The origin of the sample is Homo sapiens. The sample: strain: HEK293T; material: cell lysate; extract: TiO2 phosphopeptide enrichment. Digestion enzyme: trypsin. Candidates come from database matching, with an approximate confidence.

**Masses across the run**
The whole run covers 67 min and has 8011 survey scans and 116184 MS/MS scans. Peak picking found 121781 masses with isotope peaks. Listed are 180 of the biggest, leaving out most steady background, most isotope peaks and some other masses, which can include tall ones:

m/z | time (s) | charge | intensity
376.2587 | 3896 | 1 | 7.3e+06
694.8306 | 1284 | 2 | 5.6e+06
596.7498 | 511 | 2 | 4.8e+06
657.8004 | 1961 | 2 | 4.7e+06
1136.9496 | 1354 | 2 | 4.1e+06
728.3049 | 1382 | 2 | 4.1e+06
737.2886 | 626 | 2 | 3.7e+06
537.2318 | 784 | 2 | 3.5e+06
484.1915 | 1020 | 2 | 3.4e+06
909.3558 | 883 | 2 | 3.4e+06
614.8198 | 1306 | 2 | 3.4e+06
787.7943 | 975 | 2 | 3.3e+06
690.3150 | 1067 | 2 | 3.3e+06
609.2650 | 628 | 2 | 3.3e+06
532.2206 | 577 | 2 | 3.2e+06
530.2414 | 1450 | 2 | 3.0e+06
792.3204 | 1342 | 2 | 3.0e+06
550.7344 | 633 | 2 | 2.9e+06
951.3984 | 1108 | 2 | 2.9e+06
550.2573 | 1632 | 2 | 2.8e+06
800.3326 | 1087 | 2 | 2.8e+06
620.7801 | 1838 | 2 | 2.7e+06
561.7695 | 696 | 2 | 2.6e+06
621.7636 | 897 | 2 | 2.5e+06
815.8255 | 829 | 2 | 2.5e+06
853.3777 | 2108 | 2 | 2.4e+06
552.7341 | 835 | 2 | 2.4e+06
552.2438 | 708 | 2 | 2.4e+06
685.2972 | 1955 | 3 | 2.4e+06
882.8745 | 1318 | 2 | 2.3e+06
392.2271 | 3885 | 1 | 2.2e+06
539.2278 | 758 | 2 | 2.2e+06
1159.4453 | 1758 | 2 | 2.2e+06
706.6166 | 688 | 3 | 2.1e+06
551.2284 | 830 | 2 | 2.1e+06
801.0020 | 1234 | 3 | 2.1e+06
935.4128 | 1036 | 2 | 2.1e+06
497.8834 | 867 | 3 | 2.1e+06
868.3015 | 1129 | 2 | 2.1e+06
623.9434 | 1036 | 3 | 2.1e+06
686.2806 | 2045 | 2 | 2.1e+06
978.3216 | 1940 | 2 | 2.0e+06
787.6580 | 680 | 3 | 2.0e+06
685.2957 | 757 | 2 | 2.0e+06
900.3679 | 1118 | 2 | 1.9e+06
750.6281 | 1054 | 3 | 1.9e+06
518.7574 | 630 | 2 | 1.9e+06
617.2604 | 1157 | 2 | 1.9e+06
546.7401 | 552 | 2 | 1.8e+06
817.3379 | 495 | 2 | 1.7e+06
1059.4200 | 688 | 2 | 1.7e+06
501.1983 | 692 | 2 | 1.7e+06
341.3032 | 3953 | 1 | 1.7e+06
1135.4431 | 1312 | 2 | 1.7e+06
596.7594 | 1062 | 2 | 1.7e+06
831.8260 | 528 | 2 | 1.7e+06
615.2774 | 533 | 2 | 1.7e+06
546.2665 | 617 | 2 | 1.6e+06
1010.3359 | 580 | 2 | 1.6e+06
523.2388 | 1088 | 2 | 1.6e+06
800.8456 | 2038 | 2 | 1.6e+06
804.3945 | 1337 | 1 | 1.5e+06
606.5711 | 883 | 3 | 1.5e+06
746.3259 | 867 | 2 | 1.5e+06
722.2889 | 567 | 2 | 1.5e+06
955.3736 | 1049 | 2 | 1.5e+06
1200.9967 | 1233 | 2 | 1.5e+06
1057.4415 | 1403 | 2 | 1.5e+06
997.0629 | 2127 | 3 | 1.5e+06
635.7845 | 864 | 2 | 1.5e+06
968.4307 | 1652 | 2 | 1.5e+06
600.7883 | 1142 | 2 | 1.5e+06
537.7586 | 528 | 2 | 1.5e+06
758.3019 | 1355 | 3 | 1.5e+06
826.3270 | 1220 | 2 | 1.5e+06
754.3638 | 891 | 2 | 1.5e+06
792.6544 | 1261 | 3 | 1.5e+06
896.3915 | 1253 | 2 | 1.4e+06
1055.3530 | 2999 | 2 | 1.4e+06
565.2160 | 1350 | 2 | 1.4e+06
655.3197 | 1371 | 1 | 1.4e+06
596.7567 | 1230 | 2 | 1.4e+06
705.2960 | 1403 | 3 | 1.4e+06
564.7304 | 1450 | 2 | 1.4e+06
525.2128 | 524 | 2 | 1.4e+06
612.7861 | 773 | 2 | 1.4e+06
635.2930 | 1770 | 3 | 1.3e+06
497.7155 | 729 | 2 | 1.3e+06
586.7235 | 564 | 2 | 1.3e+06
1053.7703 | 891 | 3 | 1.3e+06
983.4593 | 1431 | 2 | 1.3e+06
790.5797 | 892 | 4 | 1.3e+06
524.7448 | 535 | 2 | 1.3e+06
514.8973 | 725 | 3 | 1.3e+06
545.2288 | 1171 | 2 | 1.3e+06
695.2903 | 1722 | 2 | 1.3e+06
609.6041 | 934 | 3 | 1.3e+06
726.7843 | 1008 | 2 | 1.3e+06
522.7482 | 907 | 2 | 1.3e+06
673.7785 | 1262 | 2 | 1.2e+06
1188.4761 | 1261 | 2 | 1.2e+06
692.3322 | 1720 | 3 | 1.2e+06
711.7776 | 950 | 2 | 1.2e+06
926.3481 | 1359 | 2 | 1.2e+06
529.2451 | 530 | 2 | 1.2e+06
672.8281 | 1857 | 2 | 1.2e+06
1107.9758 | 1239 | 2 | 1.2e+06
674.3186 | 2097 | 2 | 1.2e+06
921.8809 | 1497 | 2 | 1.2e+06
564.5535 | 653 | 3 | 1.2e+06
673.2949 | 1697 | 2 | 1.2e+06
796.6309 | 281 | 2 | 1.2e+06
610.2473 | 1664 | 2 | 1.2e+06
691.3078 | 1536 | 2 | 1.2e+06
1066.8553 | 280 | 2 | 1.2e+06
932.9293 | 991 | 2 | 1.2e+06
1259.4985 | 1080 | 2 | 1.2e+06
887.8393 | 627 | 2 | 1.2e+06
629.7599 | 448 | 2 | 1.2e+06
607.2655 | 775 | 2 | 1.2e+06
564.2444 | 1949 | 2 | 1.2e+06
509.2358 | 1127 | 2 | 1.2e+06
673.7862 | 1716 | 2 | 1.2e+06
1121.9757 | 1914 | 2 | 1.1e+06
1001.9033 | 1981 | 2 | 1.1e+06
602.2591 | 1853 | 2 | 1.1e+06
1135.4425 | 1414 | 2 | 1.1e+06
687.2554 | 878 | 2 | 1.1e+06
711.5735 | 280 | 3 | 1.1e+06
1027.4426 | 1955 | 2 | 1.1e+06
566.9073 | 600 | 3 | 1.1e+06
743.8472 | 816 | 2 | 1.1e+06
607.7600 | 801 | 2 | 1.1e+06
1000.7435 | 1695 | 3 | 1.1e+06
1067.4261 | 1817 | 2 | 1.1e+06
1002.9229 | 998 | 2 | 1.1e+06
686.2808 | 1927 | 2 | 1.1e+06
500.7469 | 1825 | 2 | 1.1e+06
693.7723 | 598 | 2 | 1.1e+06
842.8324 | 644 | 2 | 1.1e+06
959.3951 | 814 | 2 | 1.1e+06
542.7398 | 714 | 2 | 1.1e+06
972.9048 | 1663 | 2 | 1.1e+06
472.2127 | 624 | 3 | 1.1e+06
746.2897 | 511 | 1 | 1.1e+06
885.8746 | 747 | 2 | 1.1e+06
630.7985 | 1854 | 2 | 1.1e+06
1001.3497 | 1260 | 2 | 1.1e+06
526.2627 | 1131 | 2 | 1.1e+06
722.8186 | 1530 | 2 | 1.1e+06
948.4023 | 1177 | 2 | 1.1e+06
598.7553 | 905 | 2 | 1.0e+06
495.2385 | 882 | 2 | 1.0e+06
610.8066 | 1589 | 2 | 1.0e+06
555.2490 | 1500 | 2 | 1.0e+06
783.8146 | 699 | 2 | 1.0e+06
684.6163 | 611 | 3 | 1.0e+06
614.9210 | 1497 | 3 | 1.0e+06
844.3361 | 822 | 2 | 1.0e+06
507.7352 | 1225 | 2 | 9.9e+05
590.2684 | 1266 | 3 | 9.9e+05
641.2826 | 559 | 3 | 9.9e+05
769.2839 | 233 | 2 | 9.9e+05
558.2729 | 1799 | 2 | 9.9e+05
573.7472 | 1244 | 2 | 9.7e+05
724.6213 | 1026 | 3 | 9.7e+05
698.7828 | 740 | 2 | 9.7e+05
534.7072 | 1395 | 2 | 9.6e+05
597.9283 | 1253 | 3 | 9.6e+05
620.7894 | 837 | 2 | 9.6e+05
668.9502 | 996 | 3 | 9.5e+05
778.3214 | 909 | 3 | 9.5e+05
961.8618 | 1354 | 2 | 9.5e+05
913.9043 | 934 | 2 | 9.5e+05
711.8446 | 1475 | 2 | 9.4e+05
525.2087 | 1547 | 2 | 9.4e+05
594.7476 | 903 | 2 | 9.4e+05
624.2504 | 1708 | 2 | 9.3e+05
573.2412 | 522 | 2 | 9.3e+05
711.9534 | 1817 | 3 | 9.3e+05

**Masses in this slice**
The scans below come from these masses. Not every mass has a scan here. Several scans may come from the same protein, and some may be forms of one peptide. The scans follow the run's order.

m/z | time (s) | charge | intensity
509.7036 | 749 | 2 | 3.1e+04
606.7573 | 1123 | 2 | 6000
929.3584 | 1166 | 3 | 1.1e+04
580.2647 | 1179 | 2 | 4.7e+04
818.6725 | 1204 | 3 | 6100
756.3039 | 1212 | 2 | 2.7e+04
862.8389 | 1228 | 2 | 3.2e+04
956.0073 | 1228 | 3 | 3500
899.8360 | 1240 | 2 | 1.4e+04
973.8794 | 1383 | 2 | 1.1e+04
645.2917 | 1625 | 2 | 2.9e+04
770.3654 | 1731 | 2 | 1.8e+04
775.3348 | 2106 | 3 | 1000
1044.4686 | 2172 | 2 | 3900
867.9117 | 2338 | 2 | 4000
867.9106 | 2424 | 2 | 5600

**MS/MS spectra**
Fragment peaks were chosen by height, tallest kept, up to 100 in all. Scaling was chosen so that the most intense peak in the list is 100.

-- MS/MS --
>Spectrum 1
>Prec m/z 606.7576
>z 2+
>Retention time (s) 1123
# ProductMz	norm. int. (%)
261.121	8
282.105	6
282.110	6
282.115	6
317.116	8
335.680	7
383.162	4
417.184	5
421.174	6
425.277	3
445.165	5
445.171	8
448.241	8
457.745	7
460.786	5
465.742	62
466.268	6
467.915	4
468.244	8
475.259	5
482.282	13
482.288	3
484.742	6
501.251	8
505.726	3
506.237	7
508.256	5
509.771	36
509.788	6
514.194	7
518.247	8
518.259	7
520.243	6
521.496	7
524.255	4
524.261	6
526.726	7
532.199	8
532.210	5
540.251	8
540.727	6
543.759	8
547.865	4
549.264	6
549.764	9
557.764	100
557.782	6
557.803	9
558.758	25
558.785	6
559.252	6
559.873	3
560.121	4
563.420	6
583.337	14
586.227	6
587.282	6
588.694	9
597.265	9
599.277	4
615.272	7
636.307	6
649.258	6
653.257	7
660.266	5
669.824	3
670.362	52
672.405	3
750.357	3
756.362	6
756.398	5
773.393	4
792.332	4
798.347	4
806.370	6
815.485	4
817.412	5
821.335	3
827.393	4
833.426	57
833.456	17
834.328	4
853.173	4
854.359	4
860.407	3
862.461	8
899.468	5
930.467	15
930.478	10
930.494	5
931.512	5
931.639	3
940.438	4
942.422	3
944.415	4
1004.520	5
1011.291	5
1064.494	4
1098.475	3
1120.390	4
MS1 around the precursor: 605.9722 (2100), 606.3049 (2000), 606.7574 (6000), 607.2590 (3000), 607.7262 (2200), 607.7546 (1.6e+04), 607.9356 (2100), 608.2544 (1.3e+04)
Labelled peaks: 482.282 [y4] | 670.362 [y6] | 833.426 [y7] | 930.478 [y8] | 465.742 [y8++] | 282.110 [b3-H3PO4] | 445.171 [b4-H3PO4] | 532.199 [b5-H3PO4] | 557.764 [parent-H3PO4++]
Possible peptides:
1. S(ph)DPYSTGHLR: 99%

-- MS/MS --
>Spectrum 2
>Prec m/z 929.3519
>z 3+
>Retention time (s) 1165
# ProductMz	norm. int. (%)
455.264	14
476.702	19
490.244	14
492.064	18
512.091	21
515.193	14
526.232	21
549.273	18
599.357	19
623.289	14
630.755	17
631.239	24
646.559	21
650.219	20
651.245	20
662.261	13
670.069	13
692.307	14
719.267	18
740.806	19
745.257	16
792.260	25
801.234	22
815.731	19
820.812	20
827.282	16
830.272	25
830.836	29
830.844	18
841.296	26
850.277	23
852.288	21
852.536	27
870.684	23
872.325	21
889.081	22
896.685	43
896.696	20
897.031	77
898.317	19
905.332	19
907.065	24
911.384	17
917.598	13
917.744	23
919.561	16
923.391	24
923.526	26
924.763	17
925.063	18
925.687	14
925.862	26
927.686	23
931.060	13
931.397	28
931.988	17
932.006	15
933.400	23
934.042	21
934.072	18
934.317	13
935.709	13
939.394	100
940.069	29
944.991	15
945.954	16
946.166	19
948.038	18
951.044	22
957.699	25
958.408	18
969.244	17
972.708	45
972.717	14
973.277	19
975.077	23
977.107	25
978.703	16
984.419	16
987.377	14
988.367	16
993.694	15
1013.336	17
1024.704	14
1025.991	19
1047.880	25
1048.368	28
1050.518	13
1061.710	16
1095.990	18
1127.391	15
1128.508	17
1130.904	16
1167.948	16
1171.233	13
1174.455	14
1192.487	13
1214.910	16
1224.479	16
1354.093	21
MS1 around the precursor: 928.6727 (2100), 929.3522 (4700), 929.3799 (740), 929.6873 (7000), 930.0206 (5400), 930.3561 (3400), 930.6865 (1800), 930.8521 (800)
Labelled peaks: 490.244 [y4] | 692.307 [y6] | 1130.904 [y22++] | 526.232 [b5] | 898.317 [b18++] | 1047.880 [b21++] | 820.812 [b17-H3PO4++] | 896.685 [parent-H3PO4+++]
Possible peptides:
1. SSDVHSSGSSDAHMDAS(ph)GPSDSDMPSR: 20%
2. SSDVHS(ph)SGSSDAHMDASGPSDSDMPSR: 10%
3. S(ph)SDVHSSGSSDAHMDASGPSDSDMPSR: 5%
4. SSDVHSS(ph)GSSDAHMDASGPSDSDMPSR: 5%
The peaks do not settle the modification site.

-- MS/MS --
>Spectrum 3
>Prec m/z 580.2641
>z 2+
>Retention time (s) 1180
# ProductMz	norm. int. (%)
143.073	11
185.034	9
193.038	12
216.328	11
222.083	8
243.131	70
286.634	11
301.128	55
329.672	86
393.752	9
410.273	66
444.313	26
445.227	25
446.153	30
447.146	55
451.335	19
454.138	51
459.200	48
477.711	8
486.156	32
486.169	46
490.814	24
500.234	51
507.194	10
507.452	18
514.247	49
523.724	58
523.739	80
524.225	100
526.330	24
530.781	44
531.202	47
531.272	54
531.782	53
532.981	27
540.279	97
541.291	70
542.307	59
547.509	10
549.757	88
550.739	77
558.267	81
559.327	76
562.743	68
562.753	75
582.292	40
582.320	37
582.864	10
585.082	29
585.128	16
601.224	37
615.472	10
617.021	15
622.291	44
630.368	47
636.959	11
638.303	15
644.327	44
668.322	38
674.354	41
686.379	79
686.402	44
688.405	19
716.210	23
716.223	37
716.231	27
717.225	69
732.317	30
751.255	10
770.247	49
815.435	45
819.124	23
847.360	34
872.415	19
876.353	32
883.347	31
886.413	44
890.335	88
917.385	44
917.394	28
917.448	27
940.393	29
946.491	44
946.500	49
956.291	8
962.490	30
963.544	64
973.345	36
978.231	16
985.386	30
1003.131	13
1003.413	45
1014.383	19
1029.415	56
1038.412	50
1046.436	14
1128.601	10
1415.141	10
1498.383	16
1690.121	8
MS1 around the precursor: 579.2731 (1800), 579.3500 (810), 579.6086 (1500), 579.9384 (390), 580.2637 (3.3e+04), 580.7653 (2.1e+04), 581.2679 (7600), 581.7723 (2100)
Labelled peaks: 559.327 [y4] | 674.354 [y5] | 917.385 [y6] | 459.200 [y6++] | 1046.436 [y7] | 523.724 [y7++] | 243.131 [b2] | 486.169 [b3] | 716.223 [b5] | 985.386 [b7] | 542.307 [y4-NH3] | 1029.415 [y7-NH3] | 531.272 [parent-H3PO4++]
Possible peptides:
1. LEY(ph)DDLRR: 99%

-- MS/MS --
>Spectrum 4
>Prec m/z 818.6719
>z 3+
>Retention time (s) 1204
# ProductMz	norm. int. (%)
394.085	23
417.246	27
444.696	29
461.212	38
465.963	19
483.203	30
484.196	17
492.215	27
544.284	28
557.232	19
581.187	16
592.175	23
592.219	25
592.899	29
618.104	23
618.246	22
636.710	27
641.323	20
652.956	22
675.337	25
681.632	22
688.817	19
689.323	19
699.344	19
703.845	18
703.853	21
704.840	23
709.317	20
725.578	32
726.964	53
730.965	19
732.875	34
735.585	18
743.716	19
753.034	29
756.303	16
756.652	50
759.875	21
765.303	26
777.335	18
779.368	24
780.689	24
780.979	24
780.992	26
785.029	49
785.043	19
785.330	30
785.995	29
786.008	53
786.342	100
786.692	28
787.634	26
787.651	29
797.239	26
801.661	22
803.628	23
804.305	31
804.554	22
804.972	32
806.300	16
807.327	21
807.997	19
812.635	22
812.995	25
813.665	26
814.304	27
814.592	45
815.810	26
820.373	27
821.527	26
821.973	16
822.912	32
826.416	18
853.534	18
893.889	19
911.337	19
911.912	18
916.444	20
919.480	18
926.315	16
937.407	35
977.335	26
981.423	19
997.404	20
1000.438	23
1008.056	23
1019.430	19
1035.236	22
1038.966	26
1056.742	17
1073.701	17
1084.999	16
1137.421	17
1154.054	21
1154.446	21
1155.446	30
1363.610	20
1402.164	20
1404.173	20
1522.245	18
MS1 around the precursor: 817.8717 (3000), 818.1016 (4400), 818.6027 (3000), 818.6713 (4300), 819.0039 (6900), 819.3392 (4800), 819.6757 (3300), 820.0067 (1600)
Labelled peaks: none made
Possible peptides: unassigned

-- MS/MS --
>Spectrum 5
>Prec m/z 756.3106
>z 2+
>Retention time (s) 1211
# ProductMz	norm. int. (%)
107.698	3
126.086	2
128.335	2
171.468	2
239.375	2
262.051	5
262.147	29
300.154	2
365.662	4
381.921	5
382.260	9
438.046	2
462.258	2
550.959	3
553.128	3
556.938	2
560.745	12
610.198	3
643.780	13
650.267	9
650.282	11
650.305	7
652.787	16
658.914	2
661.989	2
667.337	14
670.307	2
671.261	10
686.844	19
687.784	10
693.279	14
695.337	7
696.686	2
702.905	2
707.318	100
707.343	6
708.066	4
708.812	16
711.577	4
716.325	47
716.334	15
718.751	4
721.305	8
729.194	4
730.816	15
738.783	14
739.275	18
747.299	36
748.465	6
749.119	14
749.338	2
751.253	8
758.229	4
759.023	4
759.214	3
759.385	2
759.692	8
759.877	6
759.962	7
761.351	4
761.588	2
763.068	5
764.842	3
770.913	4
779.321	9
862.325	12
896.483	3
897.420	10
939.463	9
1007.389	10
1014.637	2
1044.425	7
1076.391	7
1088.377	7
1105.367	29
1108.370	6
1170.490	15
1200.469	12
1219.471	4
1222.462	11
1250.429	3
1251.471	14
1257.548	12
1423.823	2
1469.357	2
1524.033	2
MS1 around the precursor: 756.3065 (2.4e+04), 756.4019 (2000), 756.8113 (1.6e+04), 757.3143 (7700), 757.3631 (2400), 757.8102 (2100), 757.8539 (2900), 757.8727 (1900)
Labelled peaks: 262.147 [y2] | 862.325 [y6] | 1105.367 [y7] | 687.784 [y9++] | 650.282 [b4] | 779.321 [b5] | 707.318 [parent-H3PO4++] | 747.299 [parent-H2O++] | 729.194 [internal IY(ph)EY(ph)]
Possible peptides:
1. HRIY(ph)EY(ph)VESR: 75%
2. HRIY(ph)EYVES(ph)R: 15%
The peaks do not settle the modification site.

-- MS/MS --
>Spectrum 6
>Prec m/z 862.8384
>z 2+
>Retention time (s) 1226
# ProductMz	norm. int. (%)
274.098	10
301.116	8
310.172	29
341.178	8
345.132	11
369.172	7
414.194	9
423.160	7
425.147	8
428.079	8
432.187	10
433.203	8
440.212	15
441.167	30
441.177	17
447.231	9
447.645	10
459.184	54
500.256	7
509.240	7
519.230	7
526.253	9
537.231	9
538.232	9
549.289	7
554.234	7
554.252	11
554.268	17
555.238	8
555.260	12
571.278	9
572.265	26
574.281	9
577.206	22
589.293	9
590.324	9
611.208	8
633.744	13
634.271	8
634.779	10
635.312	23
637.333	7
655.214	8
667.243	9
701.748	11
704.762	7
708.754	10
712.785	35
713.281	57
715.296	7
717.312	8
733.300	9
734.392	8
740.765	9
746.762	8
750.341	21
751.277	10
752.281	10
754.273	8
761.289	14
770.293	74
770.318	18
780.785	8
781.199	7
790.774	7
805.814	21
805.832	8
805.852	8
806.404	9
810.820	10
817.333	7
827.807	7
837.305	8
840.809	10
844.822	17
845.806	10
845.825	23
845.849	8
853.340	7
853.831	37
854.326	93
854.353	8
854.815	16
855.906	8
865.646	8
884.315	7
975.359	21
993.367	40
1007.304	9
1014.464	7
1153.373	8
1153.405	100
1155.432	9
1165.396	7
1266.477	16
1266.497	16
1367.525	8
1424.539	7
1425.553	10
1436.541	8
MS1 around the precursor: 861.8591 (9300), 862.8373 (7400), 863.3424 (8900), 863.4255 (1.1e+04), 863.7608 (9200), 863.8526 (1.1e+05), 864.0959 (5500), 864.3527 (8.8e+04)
Labelled peaks: 310.172 [y2] | 447.231 [y3] | 635.312 [y5] | 750.341 [y6] | 993.367 [y7] | 1153.405 [y8] | 577.206 [y8++] | 1266.477 [y9] | 633.744 [y9++] | 1367.525 [y10] | 1424.539 [y11] | 712.785 [y11++] | 770.293 [y12++] | 805.814 [y13++] | 301.116 [b3] | 459.184 [b5] | 572.265 [b6] | 975.359 [y7-H2O] | 761.289 [y12-H2O++] | 441.177 [b5-H2O] | 554.252 [b6-H2O] | 555.238 [b6-NH3] | 780.785 [b13-H2O++] | 853.831 [parent-H2O++] | 854.326 [parent-NH3++] | 432.187 [internal GTIC(cam)] | 713.281 [y11++ M+1] | 1425.553 [y11 M+1]
Possible peptides:
1. NADGTIC(cam)Y(ph)DSTHYK: 99%

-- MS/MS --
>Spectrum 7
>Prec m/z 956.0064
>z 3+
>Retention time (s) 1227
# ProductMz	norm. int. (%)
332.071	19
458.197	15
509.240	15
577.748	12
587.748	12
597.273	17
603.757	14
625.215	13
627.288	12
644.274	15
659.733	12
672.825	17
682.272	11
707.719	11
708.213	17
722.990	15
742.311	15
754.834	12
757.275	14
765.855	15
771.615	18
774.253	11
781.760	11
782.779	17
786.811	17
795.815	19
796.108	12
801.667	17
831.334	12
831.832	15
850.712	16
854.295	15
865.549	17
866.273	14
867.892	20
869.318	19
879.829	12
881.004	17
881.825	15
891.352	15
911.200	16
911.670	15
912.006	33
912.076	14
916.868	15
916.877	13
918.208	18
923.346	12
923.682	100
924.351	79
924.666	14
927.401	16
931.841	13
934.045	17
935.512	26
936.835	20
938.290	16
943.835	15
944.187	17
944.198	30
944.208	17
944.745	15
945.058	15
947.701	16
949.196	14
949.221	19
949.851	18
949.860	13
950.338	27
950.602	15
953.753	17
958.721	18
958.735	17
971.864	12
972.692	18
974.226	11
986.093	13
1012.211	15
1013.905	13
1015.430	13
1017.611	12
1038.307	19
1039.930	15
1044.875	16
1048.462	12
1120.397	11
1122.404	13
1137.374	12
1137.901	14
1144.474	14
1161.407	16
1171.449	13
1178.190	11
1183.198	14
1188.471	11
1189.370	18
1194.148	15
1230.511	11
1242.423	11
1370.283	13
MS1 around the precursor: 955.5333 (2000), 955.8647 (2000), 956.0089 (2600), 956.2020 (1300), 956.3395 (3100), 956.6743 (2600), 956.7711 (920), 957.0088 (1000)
Labelled peaks: 603.757 [y12++] | 707.719 [b13++] | 866.273 [b16++] | 786.811 [y15-NH3++] | 1122.404 [y22-NH3++] | 781.760 [b15-H3PO4++] | 923.346 [parent-H3PO4+++] | 950.338 [parent-NH3+++]
Possible peptides:
1. S(ph)SDVHSSGSS(ph)DAHMDASGPSDSDMPSR: 10%
2. SSDVHS(ph)SGSS(ph)DAHMDASGPSDSDMPSR: 10%
3. SSDVHSS(ph)GSS(ph)DAHMDASGPSDSDMPSR: 5%
4. S(ph)SDVHSSGS(ph)SDAHMDASGPSDSDMPSR: 5%
The peaks do not settle the modification site.

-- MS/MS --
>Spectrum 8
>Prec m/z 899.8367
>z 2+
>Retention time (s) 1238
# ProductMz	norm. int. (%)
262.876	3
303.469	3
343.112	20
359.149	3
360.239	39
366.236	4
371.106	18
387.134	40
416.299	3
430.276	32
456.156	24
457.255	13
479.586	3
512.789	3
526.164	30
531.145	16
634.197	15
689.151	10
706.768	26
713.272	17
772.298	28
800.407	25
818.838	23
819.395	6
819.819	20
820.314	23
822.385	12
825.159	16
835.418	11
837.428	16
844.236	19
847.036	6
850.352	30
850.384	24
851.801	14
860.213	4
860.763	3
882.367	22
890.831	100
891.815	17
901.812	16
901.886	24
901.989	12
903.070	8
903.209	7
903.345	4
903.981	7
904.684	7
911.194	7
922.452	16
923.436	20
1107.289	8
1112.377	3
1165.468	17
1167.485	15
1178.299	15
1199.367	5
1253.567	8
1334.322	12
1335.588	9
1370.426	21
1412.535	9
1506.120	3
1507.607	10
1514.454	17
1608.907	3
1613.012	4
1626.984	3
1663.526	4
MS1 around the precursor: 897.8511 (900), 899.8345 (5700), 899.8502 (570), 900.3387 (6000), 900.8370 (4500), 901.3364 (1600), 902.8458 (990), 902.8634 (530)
Labelled peaks: 430.276 [y4] | 835.418 [y8] | 922.452 [y9] | 1165.468 [y10] | 1412.535 [y12] | 706.768 [y12++] | 819.819 [y14++] | 387.134 [b3] | 634.197 [b5] | 890.831 [parent-H2O++] | 820.314 [y14++ M+1]
Possible peptides:
1. C(cam)PEC(cam)SY(ph)SC(cam)SSAAALR: 90%

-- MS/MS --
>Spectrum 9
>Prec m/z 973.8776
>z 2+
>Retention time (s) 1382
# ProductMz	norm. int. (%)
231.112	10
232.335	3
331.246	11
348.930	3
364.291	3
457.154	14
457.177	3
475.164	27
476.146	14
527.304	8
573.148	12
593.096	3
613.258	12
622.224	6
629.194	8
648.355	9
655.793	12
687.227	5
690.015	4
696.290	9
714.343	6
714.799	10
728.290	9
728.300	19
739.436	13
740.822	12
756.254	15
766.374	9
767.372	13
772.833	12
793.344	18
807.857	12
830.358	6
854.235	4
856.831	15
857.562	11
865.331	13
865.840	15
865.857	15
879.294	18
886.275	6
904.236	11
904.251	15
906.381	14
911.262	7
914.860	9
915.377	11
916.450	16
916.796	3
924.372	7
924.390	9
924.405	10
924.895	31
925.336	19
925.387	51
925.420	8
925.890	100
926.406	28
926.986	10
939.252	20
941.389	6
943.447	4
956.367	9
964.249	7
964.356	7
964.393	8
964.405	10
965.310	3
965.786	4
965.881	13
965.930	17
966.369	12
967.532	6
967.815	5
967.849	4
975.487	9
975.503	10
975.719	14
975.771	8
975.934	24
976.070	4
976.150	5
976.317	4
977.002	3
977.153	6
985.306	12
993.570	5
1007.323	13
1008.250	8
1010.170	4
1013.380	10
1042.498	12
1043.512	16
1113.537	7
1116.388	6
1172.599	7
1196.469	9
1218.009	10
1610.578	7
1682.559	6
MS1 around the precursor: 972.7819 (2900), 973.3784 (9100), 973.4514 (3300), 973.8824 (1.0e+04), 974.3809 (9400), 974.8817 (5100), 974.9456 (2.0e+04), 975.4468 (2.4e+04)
Labelled peaks: 622.224 [y5] | 904.251 [y7] | 1116.388 [y9] | 865.331 [y15++] | 830.358 [b8] | 943.447 [b9] | 1042.498 [b10] | 475.164 [y4-H2O] | 985.306 [y8-H2O] | 772.833 [y14-H3PO4++] | 856.831 [y15-NH3++] | 925.420 [b9-H2O] | 926.406 [b9-NH3] | 924.390 [parent-H3PO4++] | 964.356 [parent-H2O++] | 865.840 [y15++ M+1] | 924.895 [parent-H3PO4++ M+1]
Possible peptides:
1. DTSPDKGELVS(ph)DEEEDT at M+1: 35%
2. DTSPDKGELVSDEEEDT(ph) at M+1: 20%
The peaks do not settle the modification site.

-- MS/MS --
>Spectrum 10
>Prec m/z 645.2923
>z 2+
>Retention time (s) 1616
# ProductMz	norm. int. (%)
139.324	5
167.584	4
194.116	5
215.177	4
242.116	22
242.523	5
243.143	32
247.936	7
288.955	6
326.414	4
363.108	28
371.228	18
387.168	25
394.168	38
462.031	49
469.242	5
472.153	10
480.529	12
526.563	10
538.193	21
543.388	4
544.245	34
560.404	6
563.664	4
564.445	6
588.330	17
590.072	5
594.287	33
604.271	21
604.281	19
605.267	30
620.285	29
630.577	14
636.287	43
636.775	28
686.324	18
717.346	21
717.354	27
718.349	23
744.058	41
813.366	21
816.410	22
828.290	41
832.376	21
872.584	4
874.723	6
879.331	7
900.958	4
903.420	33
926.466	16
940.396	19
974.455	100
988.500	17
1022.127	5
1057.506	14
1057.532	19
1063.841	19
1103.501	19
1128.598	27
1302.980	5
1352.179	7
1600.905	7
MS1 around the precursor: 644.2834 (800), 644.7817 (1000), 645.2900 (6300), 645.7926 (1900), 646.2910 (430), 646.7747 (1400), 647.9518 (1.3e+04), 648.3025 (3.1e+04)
Labelled peaks: 717.354 [y7] | 832.376 [y8] | 903.420 [y9] | 387.168 [b6] | 544.245 [y12-NH3++] | 636.287 [parent-H2O++] | 636.775 [parent-NH3++]
Possible peptides:
1. GAGSGGADEVGEGAR: 60%

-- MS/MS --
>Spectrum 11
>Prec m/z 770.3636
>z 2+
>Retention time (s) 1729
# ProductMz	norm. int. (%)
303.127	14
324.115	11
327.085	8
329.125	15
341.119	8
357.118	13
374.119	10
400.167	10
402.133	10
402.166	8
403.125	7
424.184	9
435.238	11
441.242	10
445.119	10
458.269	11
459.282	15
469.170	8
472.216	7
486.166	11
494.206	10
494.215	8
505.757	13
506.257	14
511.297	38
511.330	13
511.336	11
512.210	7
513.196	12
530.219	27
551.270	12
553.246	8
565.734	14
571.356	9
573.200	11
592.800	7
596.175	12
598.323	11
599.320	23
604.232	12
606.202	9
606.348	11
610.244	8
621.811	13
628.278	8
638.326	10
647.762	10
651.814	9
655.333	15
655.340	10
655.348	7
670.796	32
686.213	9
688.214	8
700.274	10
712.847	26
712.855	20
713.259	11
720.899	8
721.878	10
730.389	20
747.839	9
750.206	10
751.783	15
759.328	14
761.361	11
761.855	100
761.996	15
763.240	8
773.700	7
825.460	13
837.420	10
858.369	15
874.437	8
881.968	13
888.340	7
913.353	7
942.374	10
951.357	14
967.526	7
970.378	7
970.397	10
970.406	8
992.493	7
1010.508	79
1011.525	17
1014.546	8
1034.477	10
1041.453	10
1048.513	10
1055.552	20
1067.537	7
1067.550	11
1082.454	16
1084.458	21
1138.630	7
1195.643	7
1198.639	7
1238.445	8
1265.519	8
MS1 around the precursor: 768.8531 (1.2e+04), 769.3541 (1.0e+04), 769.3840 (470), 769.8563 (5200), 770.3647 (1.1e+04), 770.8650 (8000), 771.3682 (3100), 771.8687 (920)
Labelled peaks: 458.269 [y4] | 571.356 [y5] | 1010.508 [y8] | 505.757 [y8++] | 1195.643 [y10] | 598.323 [y10++] | 655.340 [y11++] | 712.847 [y12++] | 402.133 [b4] | 530.219 [b5] | 1082.454 [b9] | 441.242 [y4-NH3] | 992.493 [y8-H2O] | 512.210 [b5-H2O] | 513.196 [b5-NH3] | 610.244 [b6-NH3] | 951.357 [b8-H2O] | 761.361 [parent-H2O++] | 761.855 [parent-NH3++] | 506.257 [y8++ M+1]
Possible peptides:
1. DDNGKPY(ph)VLPSVR: 99%

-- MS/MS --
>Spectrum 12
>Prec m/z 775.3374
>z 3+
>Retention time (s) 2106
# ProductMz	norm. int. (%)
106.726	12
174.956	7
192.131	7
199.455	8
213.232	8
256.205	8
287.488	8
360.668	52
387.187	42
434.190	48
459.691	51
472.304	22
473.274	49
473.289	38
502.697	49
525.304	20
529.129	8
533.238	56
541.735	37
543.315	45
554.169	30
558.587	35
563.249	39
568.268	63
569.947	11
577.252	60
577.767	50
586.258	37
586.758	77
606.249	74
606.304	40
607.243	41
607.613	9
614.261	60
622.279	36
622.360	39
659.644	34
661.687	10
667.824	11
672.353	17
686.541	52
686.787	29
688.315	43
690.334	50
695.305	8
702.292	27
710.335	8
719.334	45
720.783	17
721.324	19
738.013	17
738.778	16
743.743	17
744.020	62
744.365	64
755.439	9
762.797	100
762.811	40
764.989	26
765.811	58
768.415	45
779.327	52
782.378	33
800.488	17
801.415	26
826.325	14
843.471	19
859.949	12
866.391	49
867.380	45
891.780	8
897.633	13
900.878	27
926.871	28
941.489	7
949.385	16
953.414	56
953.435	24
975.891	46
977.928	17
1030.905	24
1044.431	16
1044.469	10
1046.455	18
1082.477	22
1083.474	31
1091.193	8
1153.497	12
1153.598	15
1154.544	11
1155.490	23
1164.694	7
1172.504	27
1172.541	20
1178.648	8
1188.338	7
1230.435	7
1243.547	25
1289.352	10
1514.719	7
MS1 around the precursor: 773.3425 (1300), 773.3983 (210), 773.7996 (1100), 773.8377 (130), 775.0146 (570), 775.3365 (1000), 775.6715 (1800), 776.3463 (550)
Labelled peaks: 543.315 [y5] | 672.353 [y6] | 586.258 [y9++] | 606.249 [b5] | 719.334 [b6] | 866.391 [b7] | 953.414 [b8] | 1082.477 [b9] | 541.735 [b9++] | 1153.497 [b10] | 577.252 [b10++] | 762.797 [b12++] | 926.871 [b15++] | 525.304 [y5-H2O] | 702.292 [b6-NH3] | 768.415 [b7-H3PO4]
Possible peptides:
1. RAS(ph)PNLFSEAQY(ph)QEAPVEK: 99%

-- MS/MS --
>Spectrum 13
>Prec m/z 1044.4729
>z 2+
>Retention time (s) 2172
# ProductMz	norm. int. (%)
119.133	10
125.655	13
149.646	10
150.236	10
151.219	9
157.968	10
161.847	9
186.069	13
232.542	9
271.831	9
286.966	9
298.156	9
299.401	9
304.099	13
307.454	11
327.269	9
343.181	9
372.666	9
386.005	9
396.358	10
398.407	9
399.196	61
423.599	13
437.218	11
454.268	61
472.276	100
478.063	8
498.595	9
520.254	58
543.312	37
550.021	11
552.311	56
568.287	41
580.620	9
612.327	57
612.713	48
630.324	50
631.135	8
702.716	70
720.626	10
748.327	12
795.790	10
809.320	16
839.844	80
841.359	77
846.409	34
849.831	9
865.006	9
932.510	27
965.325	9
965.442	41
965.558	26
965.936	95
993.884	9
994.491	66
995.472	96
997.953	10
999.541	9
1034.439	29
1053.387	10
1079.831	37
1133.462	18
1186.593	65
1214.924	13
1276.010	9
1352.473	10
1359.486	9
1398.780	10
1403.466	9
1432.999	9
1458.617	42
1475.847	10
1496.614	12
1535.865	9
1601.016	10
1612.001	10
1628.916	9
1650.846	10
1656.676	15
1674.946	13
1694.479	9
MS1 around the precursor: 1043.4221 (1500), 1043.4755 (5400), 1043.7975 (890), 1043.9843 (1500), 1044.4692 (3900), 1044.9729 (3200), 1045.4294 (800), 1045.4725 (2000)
Relative to scan 12, this peptide measures about 236.06 Da lighter. Recurring here: that scan's y5. Moved by the same mass: that scan's b7 to 630.324 (b6 here), b9 to 846.409 (b8 here).
Labelled peaks: 472.276 [y4] | 543.312 [y5] | 1458.617 [y12] | 965.442 [y16++] | 630.324 [b6] | 846.409 [b8] | 454.268 [y4-H2O] | 995.472 [parent-H3PO4++] | 965.936 [y16++ M+1]
Possible peptides:
1. ASPNLFSEAQY(ph)QEAPVEK: 90%

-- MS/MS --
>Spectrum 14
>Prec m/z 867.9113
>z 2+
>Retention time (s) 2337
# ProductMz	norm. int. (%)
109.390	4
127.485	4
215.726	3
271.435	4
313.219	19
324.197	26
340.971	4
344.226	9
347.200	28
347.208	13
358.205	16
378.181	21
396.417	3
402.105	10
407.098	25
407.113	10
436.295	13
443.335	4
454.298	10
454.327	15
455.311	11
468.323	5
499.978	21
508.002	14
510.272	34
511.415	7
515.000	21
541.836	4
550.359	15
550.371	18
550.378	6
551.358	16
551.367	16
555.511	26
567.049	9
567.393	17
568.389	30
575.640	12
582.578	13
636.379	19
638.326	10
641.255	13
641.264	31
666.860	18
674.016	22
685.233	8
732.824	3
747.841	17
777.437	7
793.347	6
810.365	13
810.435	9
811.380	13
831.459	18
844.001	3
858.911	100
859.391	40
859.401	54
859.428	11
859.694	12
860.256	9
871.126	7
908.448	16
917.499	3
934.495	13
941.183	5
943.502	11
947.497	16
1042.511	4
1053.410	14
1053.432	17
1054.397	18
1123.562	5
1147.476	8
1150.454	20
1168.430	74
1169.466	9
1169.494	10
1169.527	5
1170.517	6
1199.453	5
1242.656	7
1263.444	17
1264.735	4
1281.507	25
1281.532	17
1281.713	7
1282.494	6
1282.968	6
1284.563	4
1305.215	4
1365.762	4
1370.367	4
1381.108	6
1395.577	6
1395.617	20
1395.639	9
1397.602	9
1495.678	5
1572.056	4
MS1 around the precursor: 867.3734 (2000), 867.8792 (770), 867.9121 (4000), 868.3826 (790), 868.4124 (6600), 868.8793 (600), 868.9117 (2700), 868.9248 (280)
Labelled peaks: 347.200 [y3] | 510.272 [y4] | 638.326 [y5] | 810.365 [y7] | 1053.410 [y8] | 1168.430 [y9] | 1281.507 [y10] | 641.264 [y10++] | 454.298 [b4] | 567.393 [b5] | 793.347 [y7-NH3] | 324.197 [b3-NH3] | 436.295 [b4-H2O] | 550.359 [b5-NH3] | 313.219 [a3] | 858.911 [parent-H2O++] | 859.391 [parent-NH3++]
Possible peptides:
1. QLVLIDY(ph)GDQYTAR: 99%

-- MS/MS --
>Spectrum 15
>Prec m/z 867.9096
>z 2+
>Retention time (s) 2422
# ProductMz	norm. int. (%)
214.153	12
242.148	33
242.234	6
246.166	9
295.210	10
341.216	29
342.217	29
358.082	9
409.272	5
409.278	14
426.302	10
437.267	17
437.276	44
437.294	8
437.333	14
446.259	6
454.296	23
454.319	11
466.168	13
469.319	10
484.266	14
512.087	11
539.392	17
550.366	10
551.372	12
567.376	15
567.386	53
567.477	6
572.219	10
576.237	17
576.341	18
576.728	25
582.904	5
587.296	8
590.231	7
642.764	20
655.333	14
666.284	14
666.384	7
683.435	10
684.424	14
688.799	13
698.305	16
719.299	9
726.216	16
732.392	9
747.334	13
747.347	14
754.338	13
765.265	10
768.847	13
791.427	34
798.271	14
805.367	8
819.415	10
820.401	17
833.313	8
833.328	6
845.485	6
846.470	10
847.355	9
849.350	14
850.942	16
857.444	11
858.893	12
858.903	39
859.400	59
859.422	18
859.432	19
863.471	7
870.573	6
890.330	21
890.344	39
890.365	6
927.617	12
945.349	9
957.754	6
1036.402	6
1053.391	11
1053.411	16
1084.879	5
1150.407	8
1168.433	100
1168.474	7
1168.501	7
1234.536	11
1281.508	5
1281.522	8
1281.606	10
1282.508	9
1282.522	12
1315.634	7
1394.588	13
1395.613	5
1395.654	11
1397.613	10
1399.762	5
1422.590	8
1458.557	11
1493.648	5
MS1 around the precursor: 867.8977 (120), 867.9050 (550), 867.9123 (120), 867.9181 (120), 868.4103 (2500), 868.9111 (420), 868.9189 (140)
Same precursor as scan 14. A modification may sit on another residue here, which would move the fragments between the two sites. Recurring here: that scan's b4, b5, y8, y9 and y10.
Labelled peaks: 590.231 [y4] | 833.313 [y6] | 890.344 [y7] | 1053.411 [y8] | 1168.433 [y9] | 1281.522 [y10] | 1394.588 [y11] | 1493.648 [y12] | 747.334 [y12++] | 242.148 [b2] | 341.216 [b3] | 454.296 [b4] | 567.386 [b5] | 845.485 [b7] | 572.219 [y4-H2O] | 1150.407 [y9-H2O] | 688.799 [y11-H2O++] | 437.276 [b4-NH3] | 550.366 [b5-NH3] | 214.153 [a2] | 539.392 [a5] | 858.903 [parent-H2O++] | 859.400 [parent-NH3++] | 1282.522 [y10 M+1]
Possible peptides:
1. QLVLIDYGDQY(ph)TAR: 99%

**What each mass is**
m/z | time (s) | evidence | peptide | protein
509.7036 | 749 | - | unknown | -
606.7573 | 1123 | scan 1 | S(ph)DPYSTGHLR | BRD4
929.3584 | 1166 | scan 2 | SSDVHSSGSSDAHMDAS(ph)GPSDSDMPSR (only a guess) | U2SURP, if the peptide is right
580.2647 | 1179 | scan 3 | LEY(ph)DDLRR | DSP
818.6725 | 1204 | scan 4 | unknown | -
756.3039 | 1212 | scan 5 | HRIY(ph)EY(ph)VESR (site uncertain) | PRPF31
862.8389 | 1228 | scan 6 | NADGTIC(cam)Y(ph)DSTHYK | AKR1A1
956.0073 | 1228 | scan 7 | S(ph)SDVHSSGSS(ph)DAHMDASGPSDSDMPSR (only a guess) | U2SURP, if the peptide is right
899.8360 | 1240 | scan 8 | C(cam)PEC(cam)SY(ph)SC(cam)SSAAALR | ZFP64
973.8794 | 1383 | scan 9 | DTSPDKGELVS(ph)DEEEDT at M+1 (only a guess) | TBC1D2B, if the peptide is right
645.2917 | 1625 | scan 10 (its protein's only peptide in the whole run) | GAGSGGADEVGEGAR (uncertain) | B3GNT9, if the peptide is right (rests on one peptide)
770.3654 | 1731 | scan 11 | DDNGKPY(ph)VLPSVR | GOT2
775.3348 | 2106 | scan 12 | RAS(ph)PNLFSEAQY(ph)QEAPVEK | CPAP
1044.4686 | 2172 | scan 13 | ASPNLFSEAQY(ph)QEAPVEK | CPAP
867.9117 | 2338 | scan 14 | QLVLIDY(ph)GDQYTAR | NME7
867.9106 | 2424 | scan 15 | QLVLIDYGDQY(ph)TAR | NME7

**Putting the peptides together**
- Scans 12 and 13: 2 peptides of Centrosomal P4.1-associated protein (CPAP, Q9HC77). These scans cover residues 258-276 of its 1338 residues.